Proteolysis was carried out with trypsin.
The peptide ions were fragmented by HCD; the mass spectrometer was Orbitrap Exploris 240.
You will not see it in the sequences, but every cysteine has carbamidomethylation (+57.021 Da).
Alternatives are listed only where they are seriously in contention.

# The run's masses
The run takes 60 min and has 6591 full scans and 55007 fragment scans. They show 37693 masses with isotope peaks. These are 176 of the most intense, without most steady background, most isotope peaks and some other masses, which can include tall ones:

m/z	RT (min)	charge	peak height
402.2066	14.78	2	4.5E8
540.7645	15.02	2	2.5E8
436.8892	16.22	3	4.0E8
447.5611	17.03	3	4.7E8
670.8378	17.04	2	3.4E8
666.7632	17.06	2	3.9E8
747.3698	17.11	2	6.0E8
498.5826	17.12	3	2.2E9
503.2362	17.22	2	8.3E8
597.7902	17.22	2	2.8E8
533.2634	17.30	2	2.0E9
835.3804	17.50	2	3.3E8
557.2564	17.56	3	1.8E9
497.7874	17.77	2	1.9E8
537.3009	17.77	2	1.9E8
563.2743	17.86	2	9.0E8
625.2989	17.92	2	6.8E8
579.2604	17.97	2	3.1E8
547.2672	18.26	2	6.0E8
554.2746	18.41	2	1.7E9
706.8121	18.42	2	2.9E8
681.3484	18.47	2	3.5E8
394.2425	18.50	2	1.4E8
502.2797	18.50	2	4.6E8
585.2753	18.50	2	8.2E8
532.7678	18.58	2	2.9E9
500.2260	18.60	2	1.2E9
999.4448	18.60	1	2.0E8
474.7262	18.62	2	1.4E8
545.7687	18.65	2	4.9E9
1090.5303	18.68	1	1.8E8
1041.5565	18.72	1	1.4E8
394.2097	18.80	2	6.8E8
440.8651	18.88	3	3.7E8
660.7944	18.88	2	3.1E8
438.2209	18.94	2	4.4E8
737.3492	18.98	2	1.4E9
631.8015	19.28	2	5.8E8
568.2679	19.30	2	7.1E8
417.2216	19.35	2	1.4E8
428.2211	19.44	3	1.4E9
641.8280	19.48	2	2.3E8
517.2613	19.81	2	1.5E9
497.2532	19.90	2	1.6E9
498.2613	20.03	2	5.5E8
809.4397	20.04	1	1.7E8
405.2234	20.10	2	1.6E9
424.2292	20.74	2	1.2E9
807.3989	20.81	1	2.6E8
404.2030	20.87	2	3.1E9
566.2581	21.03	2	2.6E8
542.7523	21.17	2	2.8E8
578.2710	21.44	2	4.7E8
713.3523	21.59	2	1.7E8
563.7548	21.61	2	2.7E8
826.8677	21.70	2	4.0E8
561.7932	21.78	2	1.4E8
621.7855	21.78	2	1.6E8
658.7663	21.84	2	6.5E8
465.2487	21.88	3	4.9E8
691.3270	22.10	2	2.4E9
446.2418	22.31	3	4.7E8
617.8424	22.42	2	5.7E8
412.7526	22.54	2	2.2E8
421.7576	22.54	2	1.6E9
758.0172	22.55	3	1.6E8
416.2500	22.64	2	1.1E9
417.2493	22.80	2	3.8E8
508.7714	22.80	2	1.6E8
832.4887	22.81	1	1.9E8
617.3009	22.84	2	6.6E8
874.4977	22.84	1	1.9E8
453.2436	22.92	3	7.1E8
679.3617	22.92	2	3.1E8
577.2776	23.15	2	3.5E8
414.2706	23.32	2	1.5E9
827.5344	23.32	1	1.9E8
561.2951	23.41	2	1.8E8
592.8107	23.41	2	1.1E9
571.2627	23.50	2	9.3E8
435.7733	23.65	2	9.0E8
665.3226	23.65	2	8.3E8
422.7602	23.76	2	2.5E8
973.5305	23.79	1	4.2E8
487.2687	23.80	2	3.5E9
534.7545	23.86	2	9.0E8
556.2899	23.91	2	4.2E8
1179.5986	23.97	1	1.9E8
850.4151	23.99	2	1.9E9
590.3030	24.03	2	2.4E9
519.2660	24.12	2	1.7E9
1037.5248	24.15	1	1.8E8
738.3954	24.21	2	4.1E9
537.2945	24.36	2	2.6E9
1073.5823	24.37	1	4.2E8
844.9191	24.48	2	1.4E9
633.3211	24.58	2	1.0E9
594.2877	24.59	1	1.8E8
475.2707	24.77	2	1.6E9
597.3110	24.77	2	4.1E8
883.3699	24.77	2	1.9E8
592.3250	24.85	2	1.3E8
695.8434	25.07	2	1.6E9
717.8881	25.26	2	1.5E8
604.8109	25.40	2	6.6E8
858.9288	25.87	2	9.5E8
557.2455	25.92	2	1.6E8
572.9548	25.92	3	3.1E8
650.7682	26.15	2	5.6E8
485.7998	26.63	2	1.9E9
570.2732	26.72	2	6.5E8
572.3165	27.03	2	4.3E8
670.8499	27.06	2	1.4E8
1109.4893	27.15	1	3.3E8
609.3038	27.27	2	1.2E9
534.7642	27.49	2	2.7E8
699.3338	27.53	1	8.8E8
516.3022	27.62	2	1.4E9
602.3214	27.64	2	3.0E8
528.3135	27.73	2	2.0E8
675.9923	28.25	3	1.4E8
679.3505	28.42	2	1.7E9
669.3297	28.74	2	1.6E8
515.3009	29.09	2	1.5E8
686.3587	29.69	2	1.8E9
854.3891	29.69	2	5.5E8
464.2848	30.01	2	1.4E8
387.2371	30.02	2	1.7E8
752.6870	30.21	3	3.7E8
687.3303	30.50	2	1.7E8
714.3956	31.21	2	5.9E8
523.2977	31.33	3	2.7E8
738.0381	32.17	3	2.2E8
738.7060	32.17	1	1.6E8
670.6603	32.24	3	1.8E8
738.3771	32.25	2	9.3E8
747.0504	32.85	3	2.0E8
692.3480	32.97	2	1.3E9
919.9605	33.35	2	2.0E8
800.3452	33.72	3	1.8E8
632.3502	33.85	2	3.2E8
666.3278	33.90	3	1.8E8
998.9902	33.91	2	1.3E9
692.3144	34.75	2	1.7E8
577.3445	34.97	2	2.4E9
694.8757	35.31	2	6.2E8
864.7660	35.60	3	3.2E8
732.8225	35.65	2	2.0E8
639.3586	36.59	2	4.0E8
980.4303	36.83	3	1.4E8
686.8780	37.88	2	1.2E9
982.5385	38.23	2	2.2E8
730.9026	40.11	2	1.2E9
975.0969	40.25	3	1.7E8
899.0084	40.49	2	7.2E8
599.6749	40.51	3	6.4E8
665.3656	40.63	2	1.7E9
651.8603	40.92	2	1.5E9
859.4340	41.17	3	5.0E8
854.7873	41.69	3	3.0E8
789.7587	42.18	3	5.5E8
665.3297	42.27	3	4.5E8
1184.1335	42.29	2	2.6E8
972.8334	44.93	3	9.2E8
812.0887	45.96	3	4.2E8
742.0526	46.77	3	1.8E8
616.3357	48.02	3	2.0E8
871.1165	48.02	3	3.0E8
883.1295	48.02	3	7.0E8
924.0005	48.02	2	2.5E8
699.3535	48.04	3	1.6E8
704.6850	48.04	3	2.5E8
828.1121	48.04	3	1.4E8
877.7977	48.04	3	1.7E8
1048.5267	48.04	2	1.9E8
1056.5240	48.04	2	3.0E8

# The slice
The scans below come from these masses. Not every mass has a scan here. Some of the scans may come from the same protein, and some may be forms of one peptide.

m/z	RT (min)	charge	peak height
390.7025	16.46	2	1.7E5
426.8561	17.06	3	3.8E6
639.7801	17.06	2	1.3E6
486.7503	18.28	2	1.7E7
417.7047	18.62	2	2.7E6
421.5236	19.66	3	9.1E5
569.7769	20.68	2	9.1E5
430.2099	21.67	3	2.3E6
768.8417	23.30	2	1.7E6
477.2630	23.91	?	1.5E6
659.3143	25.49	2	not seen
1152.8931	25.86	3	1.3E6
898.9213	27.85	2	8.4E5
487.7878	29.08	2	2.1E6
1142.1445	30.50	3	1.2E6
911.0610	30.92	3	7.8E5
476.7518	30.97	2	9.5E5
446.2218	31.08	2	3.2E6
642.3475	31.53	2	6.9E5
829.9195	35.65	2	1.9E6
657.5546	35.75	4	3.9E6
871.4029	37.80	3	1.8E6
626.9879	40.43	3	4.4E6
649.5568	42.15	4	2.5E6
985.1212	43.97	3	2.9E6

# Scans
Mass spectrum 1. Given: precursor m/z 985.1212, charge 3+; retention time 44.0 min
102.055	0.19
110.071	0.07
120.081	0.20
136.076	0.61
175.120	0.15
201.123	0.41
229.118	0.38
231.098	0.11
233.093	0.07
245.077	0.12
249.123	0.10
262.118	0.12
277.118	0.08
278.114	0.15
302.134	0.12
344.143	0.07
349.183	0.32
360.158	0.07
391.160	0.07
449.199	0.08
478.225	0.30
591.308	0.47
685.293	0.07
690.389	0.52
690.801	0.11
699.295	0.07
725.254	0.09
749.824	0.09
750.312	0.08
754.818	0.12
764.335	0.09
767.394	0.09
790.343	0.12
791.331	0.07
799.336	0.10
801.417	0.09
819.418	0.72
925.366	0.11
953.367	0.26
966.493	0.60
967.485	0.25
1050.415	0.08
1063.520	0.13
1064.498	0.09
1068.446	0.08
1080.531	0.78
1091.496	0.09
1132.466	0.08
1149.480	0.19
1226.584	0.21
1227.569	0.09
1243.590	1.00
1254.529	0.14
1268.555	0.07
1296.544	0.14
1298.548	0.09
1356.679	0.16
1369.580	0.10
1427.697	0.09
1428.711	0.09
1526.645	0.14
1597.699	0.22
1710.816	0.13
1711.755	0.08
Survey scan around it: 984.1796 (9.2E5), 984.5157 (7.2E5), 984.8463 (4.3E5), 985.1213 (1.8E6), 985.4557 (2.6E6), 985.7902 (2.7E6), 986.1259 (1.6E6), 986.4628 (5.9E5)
Assignments:
ion	m/z
y(1)	175.120
y(3)	349.183
y(4)	478.225
y(5)	591.308
y(6)	690.389
y(7)	819.418
y(8)	966.493
y(9)	1080.531
y(10)	1243.590
y(11)	1356.679
y(12)	1427.697
b(2)	229.118
b(3)	344.143
b(8)	953.367
b(9)	1050.415
b(10)	1149.480
b(11)	1296.544
b(12)^2+	699.295
b(13)	1526.645
b(14)	1597.699
b(14)^2+	799.336
y(7)-H2O	801.417
y(9)-NH3	1063.520
y(10)-NH3	1226.584
b(10)-NH3	1132.466
b(12)-NH3^2+	690.801
b(13)-H2O^2+	754.818
b(14)-H2O^2+	790.343
a(2)	201.123
a(8)	925.366
a(11)	1268.555
int TE	231.098
int ED	245.077
int FT	249.123
int NF	262.118
int FE	277.118
int YN	278.114
int TEA	302.134
int NFE	391.160
int FTEA	449.199
Imm-E	102.055
Imm-H	110.071
Imm-F	120.081
Imm-Y	136.076
y(12) isotope	1428.711
Top hit: VEDENDNHPVFTEAIYNFEVLESSR
Estimated probability: 0.99
Other contenders: none close

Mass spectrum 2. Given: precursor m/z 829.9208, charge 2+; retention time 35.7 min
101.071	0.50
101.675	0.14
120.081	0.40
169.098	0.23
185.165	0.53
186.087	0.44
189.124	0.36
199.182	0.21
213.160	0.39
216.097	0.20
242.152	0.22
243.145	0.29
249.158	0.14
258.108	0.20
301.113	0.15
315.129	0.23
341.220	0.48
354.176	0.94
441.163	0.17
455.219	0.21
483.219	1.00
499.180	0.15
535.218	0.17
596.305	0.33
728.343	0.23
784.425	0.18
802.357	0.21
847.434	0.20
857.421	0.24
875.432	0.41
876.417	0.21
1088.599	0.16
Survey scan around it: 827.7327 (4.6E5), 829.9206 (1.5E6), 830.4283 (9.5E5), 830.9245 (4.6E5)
Assignments:
ion	m/z
y(2)	189.124
y(8)	784.425
b(2)	213.160
b(3)	341.220
b(8)	875.432
b(8)-H2O	857.421
a(2)	185.165
a(8)	847.434
int QDG	301.113
int GQE	315.129
int PAGQ	354.176
int PAGQE	483.219
int PAGQEL	596.305
Imm-Q	101.071
Imm-F	120.081
Top hit: VIQSQDGFPAGQELLG
Estimated probability: 0.90
Other contenders: none close

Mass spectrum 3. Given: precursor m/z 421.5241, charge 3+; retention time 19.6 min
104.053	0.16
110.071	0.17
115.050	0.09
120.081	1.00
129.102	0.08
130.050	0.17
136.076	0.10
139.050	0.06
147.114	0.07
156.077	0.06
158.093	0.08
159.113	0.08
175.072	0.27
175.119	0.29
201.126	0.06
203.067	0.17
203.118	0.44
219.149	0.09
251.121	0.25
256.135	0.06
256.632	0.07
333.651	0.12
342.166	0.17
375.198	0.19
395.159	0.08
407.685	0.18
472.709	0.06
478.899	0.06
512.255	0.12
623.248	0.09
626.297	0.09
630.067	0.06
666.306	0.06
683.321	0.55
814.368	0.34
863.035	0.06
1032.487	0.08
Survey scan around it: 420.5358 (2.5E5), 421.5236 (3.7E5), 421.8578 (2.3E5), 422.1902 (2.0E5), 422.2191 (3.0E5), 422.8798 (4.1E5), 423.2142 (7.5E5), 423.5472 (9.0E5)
Assignments:
ion	m/z
y(1)	175.119
y(3)	375.198
y(4)	512.255
y(4)^2+	256.632
y(5)	626.297
y(6)	683.321
y(6)^2+	342.166
y(7)	814.368
y(7)^2+	407.685
b(2)	203.067
y(1)-NH3	158.093
y(6)-NH3	666.306
y(6)-NH3^2+	333.651
y(8)-NH3^2+	472.709
a(2)	175.072
Imm-M	104.053
Imm-H	110.071
Imm-F	120.081
Top hit: DSVFMGNHAER
Estimated probability: 0.99
Other contenders: none close

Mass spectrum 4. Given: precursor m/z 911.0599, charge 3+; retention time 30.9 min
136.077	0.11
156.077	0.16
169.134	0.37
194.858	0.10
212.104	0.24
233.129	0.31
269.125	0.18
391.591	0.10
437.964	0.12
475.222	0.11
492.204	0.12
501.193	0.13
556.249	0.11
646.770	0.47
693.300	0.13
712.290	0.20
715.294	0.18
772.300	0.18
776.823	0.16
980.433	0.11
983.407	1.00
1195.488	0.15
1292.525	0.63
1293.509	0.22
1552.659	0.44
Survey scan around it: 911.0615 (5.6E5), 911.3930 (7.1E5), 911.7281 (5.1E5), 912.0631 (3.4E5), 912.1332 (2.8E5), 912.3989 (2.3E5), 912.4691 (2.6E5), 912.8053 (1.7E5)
Assignments:
ion	m/z
y(1)	156.077
y(6)	693.300
y(11)	1195.488
y(12)	1292.525
y(12)^2+	646.770
y(14)	1552.659
y(14)^2+	776.823
y(18)^2+	980.433
b(6)	715.294
b(7)	772.300
b(9)	983.407
int PN	212.104
int GPN	269.125
int PCWG	501.193
int PCWGPN	712.290
Imm-Y	136.077
Top hit: SPSPCWGPNPVPYPGDLGCHESSPH
Estimated probability: 0.90
Other contenders: none close

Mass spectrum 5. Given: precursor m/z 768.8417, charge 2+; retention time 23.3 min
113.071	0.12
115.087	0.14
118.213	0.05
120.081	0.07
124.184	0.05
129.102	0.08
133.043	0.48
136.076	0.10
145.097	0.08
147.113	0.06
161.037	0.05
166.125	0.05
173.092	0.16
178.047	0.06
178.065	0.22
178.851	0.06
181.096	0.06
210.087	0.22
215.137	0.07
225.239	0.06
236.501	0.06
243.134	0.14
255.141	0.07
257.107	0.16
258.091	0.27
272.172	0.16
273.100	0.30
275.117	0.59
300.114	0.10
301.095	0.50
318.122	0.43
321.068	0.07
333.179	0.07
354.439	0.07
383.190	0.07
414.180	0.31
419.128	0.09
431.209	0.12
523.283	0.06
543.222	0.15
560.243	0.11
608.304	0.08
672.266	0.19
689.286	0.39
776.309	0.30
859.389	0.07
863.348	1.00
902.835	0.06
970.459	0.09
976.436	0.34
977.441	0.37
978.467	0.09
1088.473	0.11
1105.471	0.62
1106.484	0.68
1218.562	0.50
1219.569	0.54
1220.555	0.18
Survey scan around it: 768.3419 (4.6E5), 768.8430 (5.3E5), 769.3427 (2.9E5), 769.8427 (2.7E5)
Assignments:
ion	m/z
y(1)	147.113
y(8)	977.441
y(9)	1106.484
y(10)	1219.569
b(5)	560.243
b(6)	689.286
y(1)-H2O	129.102
y(9)-H2O	1088.473
Top hit: MADLEEQLSDEEK
Estimated probability: 0.65
Other contenders: anything else - 0.35

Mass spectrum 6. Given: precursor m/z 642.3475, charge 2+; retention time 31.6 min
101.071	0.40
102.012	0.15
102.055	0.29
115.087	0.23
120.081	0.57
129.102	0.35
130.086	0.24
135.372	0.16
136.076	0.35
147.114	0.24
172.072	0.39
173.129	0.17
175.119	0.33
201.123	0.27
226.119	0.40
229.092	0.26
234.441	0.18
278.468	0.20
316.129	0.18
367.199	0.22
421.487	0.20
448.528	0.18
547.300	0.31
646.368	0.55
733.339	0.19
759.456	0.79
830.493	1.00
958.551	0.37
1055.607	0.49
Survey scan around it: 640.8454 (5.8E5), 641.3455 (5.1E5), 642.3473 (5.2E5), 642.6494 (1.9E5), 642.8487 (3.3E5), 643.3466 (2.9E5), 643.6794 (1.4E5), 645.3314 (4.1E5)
Assignments:
ion	m/z
y(1)	175.119
y(4)	547.300
y(5)	646.368
y(6)	759.456
y(7)	830.493
y(8)	958.551
y(9)	1055.607
b(2)	172.072
b(3)	229.092
int PQ	226.119
Imm-Q	101.071
Top hit: NGGPQALVQIMR
Estimated probability: 0.99
Other contenders: none close

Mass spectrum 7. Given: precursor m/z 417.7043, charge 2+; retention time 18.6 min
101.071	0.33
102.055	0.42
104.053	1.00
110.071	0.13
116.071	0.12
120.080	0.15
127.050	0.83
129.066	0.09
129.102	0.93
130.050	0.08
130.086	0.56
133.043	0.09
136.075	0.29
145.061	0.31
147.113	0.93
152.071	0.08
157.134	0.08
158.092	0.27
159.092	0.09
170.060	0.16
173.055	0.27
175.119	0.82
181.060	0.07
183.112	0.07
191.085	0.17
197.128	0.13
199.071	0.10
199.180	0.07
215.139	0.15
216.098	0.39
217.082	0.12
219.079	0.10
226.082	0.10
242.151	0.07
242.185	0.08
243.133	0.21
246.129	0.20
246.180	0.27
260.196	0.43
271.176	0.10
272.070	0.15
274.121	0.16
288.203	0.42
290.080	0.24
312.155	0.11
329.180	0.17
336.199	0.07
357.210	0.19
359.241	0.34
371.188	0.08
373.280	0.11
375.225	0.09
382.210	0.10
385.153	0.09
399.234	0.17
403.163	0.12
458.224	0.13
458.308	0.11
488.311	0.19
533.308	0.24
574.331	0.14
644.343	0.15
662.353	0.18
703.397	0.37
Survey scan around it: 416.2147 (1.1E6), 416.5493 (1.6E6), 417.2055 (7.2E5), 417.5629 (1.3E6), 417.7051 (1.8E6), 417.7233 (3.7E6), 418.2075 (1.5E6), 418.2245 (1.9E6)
Assignments:
ion	m/z
y(1)	147.113
y(2)	260.196
y(3)	373.280
y(4)	533.308
y(5)	662.353
b(2)	173.055
y(1)-H2O	129.102
y(1)-NH3	130.086
y(2)-H2O	242.185
y(5)-H2O	644.343
a(2)	145.061
int ECI-H2O	385.153
int ECI	403.163
Imm-E	102.055
Imm-C(cam)	133.043
Top hit: GDECILK
Estimated probability: 0.90
Other contenders: none close

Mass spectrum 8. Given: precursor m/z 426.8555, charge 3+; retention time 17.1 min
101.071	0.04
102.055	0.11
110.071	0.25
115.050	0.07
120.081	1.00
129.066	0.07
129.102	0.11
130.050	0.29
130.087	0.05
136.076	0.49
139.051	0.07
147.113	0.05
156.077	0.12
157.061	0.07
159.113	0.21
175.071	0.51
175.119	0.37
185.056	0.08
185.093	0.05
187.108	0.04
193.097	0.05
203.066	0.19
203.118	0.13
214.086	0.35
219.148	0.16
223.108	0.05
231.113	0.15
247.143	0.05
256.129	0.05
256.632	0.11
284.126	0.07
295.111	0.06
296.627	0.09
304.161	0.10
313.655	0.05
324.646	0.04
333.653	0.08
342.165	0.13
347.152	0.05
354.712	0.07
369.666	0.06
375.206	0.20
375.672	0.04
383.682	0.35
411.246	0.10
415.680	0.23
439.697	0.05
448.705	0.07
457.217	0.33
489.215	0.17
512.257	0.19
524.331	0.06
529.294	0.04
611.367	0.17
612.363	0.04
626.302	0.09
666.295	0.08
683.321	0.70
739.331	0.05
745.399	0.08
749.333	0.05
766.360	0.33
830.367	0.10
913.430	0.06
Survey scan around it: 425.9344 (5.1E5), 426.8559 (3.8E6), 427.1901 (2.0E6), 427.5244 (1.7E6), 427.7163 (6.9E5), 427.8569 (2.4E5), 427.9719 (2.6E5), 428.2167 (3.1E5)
Compared with scan 3, the neutral mass is about 15.99 Da heavier. Shared peaks include scan 3's b(2), y(1), y(4), y(4)^2+, y(5), y(6) and y(6)^2+. Moved by the same mass, divided by the ion's charge: scan 3's y(7)^2+ to 415.680.
Assignments:
ion	m/z
y(1)	175.119
y(2)	304.161
y(4)	512.257
y(4)^2+	256.632
y(5)	626.302
y(5)^2+	313.655
y(6)	683.321
y(6)^2+	342.165
y(7)^2+	415.680
y(8)^2+	489.215
b(2)	203.066
y(6)-NH3	666.295
y(6)-NH3^2+	333.653
y(7)-CH4SO	766.360
y(7)-CH4SO^2+	383.682
y(8)-CH4SO	913.430
y(8)-CH4SO^2+	457.217
b(2)-H2O	185.056
b(3)-H2O	284.126
a(2)	175.071
int SV-CO	159.113
int SV	187.108
int VF-CO	219.148
int VF	247.143
int FM[Oxidation]	295.111
Imm-E	102.055
Imm-H	110.071
Imm-F	120.081
Top hit: DSVFM[Oxidation]GNHAER
Estimated probability: 0.99
Other contenders: none close

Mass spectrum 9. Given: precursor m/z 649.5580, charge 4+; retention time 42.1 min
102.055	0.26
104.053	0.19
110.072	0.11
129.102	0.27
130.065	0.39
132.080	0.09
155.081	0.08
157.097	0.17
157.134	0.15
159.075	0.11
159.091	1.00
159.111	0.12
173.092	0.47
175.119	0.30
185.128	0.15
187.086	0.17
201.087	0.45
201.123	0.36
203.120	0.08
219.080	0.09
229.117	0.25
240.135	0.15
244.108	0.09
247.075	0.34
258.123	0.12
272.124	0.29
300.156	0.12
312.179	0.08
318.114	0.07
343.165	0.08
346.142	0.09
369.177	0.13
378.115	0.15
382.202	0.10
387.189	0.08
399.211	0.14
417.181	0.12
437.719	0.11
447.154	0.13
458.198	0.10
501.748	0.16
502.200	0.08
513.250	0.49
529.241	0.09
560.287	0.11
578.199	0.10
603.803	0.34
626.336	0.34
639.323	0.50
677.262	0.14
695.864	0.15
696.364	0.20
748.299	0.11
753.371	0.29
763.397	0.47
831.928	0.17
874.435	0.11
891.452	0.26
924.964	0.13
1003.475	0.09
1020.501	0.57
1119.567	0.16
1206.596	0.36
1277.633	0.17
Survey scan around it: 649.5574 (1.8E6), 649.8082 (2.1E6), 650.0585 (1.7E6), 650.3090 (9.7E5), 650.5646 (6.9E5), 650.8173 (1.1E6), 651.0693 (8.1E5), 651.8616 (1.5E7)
Assignments:
ion	m/z
y(1)	175.119
y(2)	312.179
y(3)	399.211
y(4)	513.250
y(5)	626.336
y(6)	763.397
y(6)^2+	382.202
y(7)	891.452
y(8)	1020.501
y(9)	1119.567
y(9)^2+	560.287
y(10)	1206.596
y(10)^2+	603.803
y(11)	1277.633
y(11)^2+	639.323
y(12)^2+	695.864
y(13)^2+	753.371
b(2)	201.087
b(4)	447.154
b(5)	578.199
b(6)	677.262
b(7)	748.299
y(7)-NH3	874.435
y(7)-NH3^2+	437.719
y(8)-NH3	1003.475
y(8)-H2O^2+	501.748
a(2)	173.092
int GV-CO	129.102
int GV	157.097
int LA-CO	157.134
int AS	159.075
int LA	185.128
int DL-CO	201.123
int MD-CO	219.080
int DL	229.117
int WG	244.108
int MD	247.075
int AW	258.123
int GVD	272.124
int DLA	300.156
int DMV	346.142
int MDM	378.115
int DLAS	387.189
int DMVA	417.181
Imm-E	102.055
Imm-M	104.053
Imm-H	110.072
Imm-W	159.091
y(12)^2+ isotope	696.364
Top hit: AEMDMVAWGVDLASVEQHINSHR
Estimated probability: 0.99
Other contenders: none close

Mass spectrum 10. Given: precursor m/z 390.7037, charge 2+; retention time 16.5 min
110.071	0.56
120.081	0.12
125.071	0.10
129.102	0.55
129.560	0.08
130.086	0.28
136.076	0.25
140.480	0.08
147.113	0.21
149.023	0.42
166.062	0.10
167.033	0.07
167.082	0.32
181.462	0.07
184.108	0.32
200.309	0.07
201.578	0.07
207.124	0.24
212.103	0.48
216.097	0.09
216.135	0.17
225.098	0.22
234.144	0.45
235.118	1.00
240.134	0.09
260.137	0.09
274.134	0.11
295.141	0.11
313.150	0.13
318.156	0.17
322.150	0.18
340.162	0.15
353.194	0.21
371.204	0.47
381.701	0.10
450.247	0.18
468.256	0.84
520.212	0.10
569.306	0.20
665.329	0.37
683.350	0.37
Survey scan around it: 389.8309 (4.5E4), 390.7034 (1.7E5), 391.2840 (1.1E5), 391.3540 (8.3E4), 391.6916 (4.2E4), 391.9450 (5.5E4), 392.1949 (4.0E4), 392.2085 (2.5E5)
Assignments:
ion	m/z
y(1)	147.113
y(2)	234.144
y(3)	371.204
y(4)	468.256
y(5)	569.306
y(6)	683.350
b(2)	212.103
b(3)	313.150
b(5)^2+	274.134
y(1)-H2O	129.102
y(1)-NH3	130.086
y(2)-H2O	216.135
y(3)-H2O	353.194
y(4)-H2O	450.247
b(3)-H2O	295.141
a(2)	184.108
p-H2O^2+	381.701
int PH-CO	207.124
int NT	216.097
int HS	225.098
int PH	235.118
int PHS	322.150
Imm-H	110.071
Top hit: PNTPHSK
Estimated probability: 0.99
Other contenders: none close

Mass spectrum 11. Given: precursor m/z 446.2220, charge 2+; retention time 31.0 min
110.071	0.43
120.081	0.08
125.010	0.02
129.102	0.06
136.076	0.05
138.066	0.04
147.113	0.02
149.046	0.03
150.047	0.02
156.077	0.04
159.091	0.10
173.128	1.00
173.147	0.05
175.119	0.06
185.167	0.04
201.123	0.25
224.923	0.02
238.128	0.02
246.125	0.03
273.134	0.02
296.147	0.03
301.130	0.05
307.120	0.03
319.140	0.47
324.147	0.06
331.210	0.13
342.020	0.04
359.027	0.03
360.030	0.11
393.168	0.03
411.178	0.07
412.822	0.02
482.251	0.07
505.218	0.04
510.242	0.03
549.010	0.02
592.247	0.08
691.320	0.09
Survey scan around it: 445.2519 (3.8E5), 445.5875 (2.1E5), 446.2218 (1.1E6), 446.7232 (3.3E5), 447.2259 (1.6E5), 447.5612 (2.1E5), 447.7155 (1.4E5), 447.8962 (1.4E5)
Assignments:
ion	m/z
y(2)	319.140
y(3)	505.218
y(4)	592.247
y(5)	691.320
b(2)	201.123
y(2)-H2O	301.130
a(2)	173.128
int WH	324.147
int SWH-H2O	393.168
int SWH	411.178
int VSWH	510.242
Imm-H	110.071
Imm-Y	136.076
Imm-W	159.091
Top hit: SLVSWHY
Estimated probability: 0.95
Other contenders: none close

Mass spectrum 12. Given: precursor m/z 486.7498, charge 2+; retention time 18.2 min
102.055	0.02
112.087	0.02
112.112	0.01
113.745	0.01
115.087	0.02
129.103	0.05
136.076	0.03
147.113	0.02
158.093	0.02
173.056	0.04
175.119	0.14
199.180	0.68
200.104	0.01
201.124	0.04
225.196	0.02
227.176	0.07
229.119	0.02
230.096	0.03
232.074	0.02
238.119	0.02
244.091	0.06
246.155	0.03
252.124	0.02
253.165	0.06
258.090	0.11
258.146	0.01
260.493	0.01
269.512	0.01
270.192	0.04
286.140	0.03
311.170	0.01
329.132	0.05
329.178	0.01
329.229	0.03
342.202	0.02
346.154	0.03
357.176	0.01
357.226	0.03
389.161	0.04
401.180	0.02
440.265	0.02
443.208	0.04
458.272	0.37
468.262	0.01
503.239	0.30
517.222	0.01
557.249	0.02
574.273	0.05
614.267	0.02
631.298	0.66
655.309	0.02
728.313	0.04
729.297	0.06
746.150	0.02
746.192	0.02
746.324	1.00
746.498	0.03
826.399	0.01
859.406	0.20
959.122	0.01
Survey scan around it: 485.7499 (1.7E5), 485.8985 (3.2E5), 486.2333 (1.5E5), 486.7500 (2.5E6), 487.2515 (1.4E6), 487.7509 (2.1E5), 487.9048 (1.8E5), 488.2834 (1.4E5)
Assignments:
ion	m/z
y(1)	175.119
y(2)	246.155
y(4)	503.239
y(4)^2+	252.124
y(5)	574.273
y(6)	631.298
y(7)	746.324
y(8)	859.406
b(2)	227.176
b(3)	342.202
y(1)-NH3	158.093
y(3)-NH3	389.161
y(5)-NH3	557.249
y(6)-NH3	614.267
y(7)-H2O	728.313
y(7)-NH3	729.297
a(2)	199.180
int DG	173.056
int ID-CO	201.124
int ID	229.119
int PC-CO	230.096
int CA	232.074
int DGA	244.091
int PC	258.090
int IDG	286.140
int IDGA	357.176
Imm-R-NH3	112.087
Top hit: IIDGAPCAR
Estimated probability: 0.99
Other contenders: none close

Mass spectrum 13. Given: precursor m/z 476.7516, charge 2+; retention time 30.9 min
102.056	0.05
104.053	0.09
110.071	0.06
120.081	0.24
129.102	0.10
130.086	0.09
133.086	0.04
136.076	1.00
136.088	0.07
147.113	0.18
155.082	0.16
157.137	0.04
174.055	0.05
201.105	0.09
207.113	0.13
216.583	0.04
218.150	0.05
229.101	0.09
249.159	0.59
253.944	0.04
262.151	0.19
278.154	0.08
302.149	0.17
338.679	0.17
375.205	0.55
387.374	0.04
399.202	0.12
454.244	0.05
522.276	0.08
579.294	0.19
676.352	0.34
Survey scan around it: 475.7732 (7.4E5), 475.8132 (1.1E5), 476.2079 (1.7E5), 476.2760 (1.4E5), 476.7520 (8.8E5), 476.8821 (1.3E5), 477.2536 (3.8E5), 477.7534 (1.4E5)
Assignments:
ion	m/z
y(1)	147.113
y(2)	278.154
y(3)	375.205
y(4)	522.276
y(5)	579.294
y(6)	676.352
y(6)^2+	338.679
y(1)-H2O	129.102
y(1)-NH3	130.086
a(2)	249.159
int PG	155.082
int PM-CO	201.105
int PM	229.101
int PGF	302.149
int PGFP	399.202
Imm-M	104.053
Imm-F	120.081
Imm-Y	136.076
Top hit: YLPGFPMK
Estimated probability: 0.99
Other contenders: none close

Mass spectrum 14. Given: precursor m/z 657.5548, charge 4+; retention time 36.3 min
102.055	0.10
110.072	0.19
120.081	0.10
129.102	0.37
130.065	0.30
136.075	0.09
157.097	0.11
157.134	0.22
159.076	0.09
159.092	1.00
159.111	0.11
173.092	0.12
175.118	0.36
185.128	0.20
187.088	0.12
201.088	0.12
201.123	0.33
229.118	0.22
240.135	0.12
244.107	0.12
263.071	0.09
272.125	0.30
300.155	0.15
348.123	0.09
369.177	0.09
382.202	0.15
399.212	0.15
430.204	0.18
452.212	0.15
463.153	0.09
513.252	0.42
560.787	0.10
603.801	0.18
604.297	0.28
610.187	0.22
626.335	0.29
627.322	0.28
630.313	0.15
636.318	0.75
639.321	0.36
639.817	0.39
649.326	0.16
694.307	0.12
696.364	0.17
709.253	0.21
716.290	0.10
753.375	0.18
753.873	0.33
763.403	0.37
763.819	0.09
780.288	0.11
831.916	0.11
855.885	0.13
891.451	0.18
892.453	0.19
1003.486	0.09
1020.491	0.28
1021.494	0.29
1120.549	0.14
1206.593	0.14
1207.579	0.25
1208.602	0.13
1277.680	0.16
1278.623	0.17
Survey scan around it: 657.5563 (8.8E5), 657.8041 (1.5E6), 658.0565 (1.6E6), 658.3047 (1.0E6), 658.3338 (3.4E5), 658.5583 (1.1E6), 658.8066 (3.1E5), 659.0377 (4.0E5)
Against scan 9, this peptide measures about 31.99 Da heavier. Recurring here: scan 9's y(6), y(6)^2+, y(7), y(8), y(10), y(10)^2+, y(11)^2+ and y(13)^2+. Moved by the same mass: that scan's b(5) to 610.187, b(6) to 709.253, b(7) to 780.288.
Assignments:
ion	m/z
y(1)	175.118
y(3)	399.212
y(4)	513.252
y(5)	626.335
y(6)	763.403
y(6)^2+	382.202
y(7)	891.451
y(8)	1020.491
y(10)	1206.593
y(10)^2+	603.801
y(11)^2+	639.321
y(13)^2+	753.375
b(2)	201.088
b(3)	348.123
b(4)	463.153
b(5)	610.187
b(6)	709.253
b(7)	780.288
y(8)-NH3	1003.486
y(11)-H2O^2+	630.313
b(7)-CH4SO	716.290
a(2)	173.092
int GV-CO	129.102
int GV	157.097
int LA-CO	157.134
int AS	159.076
int LA	185.128
int DL-CO	201.123
int DL	229.118
int WG	244.107
int M[Oxidation]D	263.071
int GVD	272.125
int DLA	300.155
Imm-E	102.055
Imm-H	110.072
Imm-W	159.092
y(11)^2+ isotope	639.817
y(13)^2+ isotope	753.873
y(7) isotope	892.453
y(8) isotope	1021.494
Top hit: AEM[Oxidation]DM[Oxidation]VAWGVDLASVEQHINSHR
Estimated probability: 0.99
Other contenders: none close

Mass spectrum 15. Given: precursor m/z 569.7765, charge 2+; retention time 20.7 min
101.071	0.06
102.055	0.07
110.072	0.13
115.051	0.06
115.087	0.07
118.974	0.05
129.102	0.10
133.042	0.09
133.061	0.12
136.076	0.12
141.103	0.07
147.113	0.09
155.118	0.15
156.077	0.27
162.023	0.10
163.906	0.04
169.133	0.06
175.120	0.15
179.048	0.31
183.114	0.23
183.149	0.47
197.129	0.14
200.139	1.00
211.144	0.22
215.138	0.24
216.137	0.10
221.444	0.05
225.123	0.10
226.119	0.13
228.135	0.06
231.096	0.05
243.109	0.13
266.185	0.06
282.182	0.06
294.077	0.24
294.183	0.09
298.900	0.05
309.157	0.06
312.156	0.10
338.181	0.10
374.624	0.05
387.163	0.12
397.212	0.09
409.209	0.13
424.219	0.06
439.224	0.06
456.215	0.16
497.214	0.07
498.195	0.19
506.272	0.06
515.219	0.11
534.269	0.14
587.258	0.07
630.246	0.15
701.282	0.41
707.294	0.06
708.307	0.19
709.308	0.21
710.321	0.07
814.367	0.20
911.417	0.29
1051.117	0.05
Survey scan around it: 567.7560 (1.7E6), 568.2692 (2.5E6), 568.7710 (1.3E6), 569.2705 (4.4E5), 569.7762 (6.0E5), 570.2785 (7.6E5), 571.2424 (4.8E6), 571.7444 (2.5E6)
Assignments:
ion	m/z
y(1)	156.077
y(2)	243.109
y(4)	387.163
y(5)	515.219
y(6)	630.246
y(7)	701.282
y(8)	814.367
y(9)	911.417
y(9)^2+	456.215
b(2)	228.135
y(5)-H2O	497.214
y(5)-NH3	498.195
a(2)	200.139
int PLA	282.182
Imm-Q	101.071
Imm-H	110.072
Top hit: NLPLADQGSSH
Estimated probability: 0.99
Other contenders: none close

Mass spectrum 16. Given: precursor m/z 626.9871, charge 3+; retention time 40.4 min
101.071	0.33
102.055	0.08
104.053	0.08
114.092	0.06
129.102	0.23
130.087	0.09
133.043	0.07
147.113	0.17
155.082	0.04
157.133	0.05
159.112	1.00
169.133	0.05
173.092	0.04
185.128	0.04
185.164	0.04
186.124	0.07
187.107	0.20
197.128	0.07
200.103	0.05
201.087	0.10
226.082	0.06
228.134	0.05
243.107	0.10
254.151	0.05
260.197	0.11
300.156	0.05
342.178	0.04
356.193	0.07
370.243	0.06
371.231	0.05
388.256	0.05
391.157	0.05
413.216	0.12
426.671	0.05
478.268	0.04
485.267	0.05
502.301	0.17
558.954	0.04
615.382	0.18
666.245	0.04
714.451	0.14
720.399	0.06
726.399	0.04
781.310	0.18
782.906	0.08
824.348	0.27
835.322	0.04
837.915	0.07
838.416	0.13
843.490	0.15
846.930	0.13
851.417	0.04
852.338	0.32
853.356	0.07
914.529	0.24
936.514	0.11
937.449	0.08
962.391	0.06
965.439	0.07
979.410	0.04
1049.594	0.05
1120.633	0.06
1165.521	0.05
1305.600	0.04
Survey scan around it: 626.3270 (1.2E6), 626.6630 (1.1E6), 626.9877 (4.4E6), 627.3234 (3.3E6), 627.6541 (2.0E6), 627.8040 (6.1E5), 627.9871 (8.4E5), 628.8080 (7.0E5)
Assignments:
ion	m/z
y(1)	147.113
y(2)	260.197
y(3)	388.256
y(4)	502.301
y(5)	615.382
y(6)	714.451
y(7)	843.490
y(8)	914.529
y(14)^2+	782.906
y(15)^2+	846.930
b(2)	187.107
b(7)	781.310
b(8)	852.338
b(9)	965.439
b(11)	1165.521
y(1)-H2O	129.102
y(1)-NH3	130.087
y(3)-H2O	370.243
y(3)-NH3	371.231
y(4)-NH3	485.267
y(15)-H2O^2+	837.915
y(15)-NH3^2+	838.416
b(8)-NH3	835.322
a(2)	159.112
a(8)	824.348
int AI-CO	157.133
int AE-CO	173.092
int AI	185.128
int QA	200.103
int AE	201.087
int VQ	228.134
int QN	243.107
int AEV	300.156
int VQN	342.178
int LNQ	356.193
Imm-Q	101.071
Imm-E	102.055
Top hit: SVQNDSQAIAEVLNQLK plus a sodium ion in place of a proton (+21.982 Da), site not determined
Estimated probability: 0.90
Other contenders: none close

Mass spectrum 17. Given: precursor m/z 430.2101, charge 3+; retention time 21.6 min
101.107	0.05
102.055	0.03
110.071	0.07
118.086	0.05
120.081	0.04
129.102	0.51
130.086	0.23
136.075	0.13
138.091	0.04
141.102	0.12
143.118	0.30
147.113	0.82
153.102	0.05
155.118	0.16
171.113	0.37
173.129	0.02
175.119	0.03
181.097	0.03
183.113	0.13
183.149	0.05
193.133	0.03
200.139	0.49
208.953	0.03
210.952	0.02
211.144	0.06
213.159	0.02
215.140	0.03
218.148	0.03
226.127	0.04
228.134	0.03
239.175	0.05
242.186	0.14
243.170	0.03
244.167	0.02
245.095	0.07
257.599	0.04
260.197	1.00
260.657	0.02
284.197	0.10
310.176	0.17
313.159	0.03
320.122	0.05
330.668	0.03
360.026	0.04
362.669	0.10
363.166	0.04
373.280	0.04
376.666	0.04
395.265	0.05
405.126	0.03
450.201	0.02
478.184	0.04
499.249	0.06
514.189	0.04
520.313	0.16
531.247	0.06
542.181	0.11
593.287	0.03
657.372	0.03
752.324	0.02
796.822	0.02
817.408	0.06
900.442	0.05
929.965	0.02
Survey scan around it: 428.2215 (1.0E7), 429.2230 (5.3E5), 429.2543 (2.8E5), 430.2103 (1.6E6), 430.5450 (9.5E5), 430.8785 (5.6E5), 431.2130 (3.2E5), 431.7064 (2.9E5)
Assignments:
ion	m/z
y(1)	147.113
y(2)	310.176
y(4)	520.313
y(4)^2+	260.657
y(5)	657.372
y(6)	817.408
y(8)^2+	531.247
b(2)	228.134
y(1)-H2O	129.102
y(1)-NH3	130.086
y(7)-CH4SO	900.442
y(8)-CH4SO^2+	499.249
a(2)	200.139
int PM[Oxidation]C	405.126
int PM[Oxidation]CH	542.181
int PM[Oxidation]CHPL	752.324
Imm-K	101.107
Imm-H	110.071
Imm-Y	136.075
Top hit: NLPM[Oxidation]CHPLYK
Estimated probability: 0.99
Other contenders: none close

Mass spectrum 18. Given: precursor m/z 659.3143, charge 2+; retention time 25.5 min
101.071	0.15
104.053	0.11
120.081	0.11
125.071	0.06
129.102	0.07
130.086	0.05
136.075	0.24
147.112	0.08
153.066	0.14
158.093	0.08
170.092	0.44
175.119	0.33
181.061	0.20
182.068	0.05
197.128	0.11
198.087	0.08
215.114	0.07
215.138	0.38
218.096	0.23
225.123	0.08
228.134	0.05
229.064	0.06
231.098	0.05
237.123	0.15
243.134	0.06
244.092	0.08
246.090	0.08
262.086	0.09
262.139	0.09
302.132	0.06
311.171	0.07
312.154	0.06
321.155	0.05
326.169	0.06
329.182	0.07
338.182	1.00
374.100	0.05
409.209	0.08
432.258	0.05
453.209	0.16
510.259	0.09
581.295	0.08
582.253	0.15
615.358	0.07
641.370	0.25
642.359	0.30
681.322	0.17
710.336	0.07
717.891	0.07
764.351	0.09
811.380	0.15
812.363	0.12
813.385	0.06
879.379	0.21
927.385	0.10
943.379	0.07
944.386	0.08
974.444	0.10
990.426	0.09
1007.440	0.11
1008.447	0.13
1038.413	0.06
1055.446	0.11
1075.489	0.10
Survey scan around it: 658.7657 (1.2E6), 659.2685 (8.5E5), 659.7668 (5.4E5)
Assignments:
ion	m/z
y(1)	147.112
y(2)	262.139
y(3)	409.209
y(4)	510.259
y(5)	581.295
y(6)	710.336
y(7)	811.380
y(8)	974.444
y(9)	1075.489
b(2)	243.134
y(1)-H2O	129.102
y(1)-NH3	130.086
b(2)-H2O	225.123
b(3)-H2O	326.169
a(2)	215.138
int TEA	302.132
Imm-F	120.081
Imm-Y	136.075
Top hit: ELTYTEATFDK
Estimated probability: 0.99
Other contenders: none close
Likely also present: NM[Oxidation]QDMVEDYR/2 at m/z 658.76, with y(1) 175.119, b(2) 262.086, y(2) 338.182, y(3) 453.209, y(4) 582.253, y(5) 681.322, y(6) 812.363, y(7) 927.385, y(8) 1055.446

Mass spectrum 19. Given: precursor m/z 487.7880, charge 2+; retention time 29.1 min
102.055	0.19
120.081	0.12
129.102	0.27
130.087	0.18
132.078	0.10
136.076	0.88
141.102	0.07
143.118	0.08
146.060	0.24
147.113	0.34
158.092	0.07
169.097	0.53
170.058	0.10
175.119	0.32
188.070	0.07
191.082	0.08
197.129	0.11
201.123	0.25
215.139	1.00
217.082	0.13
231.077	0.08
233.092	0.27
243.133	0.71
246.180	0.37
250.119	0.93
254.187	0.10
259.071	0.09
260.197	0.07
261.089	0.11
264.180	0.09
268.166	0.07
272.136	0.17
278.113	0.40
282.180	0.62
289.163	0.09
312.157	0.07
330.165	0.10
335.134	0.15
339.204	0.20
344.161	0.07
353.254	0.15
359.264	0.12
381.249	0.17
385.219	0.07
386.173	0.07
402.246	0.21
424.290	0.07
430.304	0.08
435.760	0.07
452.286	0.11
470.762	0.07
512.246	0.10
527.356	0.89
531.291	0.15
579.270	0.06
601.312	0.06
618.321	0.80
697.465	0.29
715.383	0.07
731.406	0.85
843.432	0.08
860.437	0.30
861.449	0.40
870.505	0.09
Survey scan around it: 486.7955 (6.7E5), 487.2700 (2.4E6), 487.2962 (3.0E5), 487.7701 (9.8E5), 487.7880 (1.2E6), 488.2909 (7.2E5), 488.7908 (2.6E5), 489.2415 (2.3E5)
Assignments:
ion	m/z
y(1)	147.113
y(2)	246.180
y(3)	359.264
y(4)	430.304
y(5)	527.356
y(5)^2+	264.180
y(7)	697.465
b(2)	278.113
b(3)	335.134
y(1)-H2O	129.102
y(1)-NH3	130.087
b(2)-NH3	261.089
a(2)	250.119
int GIP	268.166
int IPA	282.180
int GIPA	339.204
int PAIV	381.249
Imm-Y	136.076
Top hit: NYGIPAIVK
Estimated probability: 0.99
Other contenders: none close

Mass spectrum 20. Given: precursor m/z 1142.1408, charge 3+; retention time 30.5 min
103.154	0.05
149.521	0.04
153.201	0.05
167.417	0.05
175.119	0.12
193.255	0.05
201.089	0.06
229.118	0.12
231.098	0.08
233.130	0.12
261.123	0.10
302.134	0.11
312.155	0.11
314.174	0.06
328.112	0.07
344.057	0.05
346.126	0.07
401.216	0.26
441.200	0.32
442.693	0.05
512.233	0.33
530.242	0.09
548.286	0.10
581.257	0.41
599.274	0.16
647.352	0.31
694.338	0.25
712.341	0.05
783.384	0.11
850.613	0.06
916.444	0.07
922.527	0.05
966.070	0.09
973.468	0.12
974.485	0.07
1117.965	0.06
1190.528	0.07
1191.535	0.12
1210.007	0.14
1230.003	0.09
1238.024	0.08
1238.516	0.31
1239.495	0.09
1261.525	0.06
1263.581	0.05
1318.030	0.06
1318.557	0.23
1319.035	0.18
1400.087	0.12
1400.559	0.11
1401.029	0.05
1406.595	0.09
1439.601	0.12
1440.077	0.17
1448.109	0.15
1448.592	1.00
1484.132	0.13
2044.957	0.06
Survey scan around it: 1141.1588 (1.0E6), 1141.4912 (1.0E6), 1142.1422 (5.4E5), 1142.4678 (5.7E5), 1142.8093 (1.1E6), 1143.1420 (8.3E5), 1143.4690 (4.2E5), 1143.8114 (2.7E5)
Assignments:
ion	m/z
y(1)	175.119
y(3)	401.216
y(4)	548.286
y(5)	647.352
y(8)	916.444
y(9)	973.468
y(11)	1190.528
y(24)^2+	1238.024
y(25)^2+	1318.030
y(27)^2+	1448.109
b(2)	229.118
b(5)	530.242
y(27)-NH3^2+	1439.601
b(3)-H2O	312.155
b(4)-H2O	441.200
b(5)-H2O	512.233
int TEA	302.134
int DTE-H2O	328.112
int DTE	346.126
Top hit: LDTEAPYCGPSSYNQGQESGAGCGPGDVFPER with a sodium ion in place of a proton (+21.982 Da); the site is not settled
Estimated probability: 0.40
Other contenders: anything else - 0.60

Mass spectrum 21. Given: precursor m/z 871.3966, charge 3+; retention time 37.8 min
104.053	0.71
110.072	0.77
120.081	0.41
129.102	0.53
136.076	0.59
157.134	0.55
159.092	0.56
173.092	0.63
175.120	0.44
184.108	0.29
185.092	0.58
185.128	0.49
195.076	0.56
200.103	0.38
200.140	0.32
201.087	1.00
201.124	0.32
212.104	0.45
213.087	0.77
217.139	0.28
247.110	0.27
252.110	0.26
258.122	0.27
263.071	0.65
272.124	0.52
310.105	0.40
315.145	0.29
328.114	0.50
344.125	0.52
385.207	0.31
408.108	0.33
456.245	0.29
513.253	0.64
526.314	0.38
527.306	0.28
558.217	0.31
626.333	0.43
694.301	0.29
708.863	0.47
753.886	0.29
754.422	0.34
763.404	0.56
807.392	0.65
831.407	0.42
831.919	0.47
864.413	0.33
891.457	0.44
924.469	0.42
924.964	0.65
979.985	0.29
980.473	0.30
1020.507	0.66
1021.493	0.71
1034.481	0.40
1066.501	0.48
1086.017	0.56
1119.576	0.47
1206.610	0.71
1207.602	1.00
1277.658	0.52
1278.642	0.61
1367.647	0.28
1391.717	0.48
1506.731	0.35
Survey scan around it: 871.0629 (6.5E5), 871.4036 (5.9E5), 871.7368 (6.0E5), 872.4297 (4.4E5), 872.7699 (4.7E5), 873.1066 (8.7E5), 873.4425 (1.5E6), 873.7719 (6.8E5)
Assignments:
ion	m/z
y(1)	175.120
y(4)	513.253
y(5)	626.333
y(6)	763.404
y(8)	1021.493
y(10)	1207.602
y(11)	1278.642
y(12)	1391.717
y(13)	1506.731
y(13)^2+	753.886
y(15)^2+	831.919
y(16)^2+	924.964
b(2)	201.087
a(2)	173.092
int GVD	272.124
int AWG	315.145
Imm-M	104.053
Imm-H	110.072
Imm-W	159.092
Top hit: AEMDM[Oxidation]VAWGVDLASVEQ[Deamidated]HINSHR
Estimated probability: 0.20
Other contenders: AEM[Oxidation]DMVAWGVDLASVEQ[Deamidated]HINSHR - 0.10; anything else - 0.70

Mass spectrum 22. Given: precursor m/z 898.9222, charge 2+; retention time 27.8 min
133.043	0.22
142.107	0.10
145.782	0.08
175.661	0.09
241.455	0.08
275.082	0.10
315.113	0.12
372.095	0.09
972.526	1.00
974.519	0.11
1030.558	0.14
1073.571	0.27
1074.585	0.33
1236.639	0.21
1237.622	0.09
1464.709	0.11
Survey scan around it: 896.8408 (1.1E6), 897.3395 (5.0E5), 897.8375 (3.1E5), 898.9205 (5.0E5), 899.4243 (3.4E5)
Assignments:
ion	m/z
y(8)	972.526
y(9)	1073.571
y(10)	1236.639
y(12)	1464.709
b(3)-H2O	315.113
int CN	275.082
Imm-C(cam)	133.043
Top hit: ATCNNYTPQFQLRPS
Estimated probability: 0.90
Other contenders: none close

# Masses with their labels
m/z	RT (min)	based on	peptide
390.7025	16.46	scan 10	PNTPHSK
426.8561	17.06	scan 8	DSVFM[Oxidation]GNHAER
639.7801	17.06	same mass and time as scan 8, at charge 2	DSVFM[Oxidation]GNHAER
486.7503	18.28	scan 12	IIDGAPCAR
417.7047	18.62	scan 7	GDECILK
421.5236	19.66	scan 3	DSVFMGNHAER
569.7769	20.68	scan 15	NLPLADQGSSH
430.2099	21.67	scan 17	NLPM[Oxidation]CHPLYK
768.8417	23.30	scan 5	MADLEEQLSDEEK (uncertain)
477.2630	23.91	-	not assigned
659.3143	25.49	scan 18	ELTYTEATFDK
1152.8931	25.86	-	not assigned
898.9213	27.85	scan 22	ATCNNYTPQFQLRPS
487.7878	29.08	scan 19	NYGIPAIVK
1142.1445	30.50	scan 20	LDTEAPYCGPSSYNQGQESGAGCGPGDVFPER + a sodium ion in place of a proton (+21.982 Da) (site open) (only a guess)
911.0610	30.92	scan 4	SPSPCWGPNPVPYPGDLGCHESSPH
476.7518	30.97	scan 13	YLPGFPMK
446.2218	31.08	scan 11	SLVSWHY
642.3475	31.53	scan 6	NGGPQALVQIMR
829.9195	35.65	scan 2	VIQSQDGFPAGQELLG
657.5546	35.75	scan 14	AEM[Oxidation]DM[Oxidation]VAWGVDLASVEQHINSHR
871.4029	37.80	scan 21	AEMDM[Oxidation]VAWGVDLASVEQ[Deamidated]HINSHR (only a guess)
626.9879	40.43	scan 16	SVQNDSQAIAEVLNQLK + a sodium ion in place of a proton (+21.982 Da) (site open)
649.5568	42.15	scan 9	AEMDMVAWGVDLASVEQHINSHR
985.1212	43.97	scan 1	VEDENDNHPVFTEAIYNFEVLESSR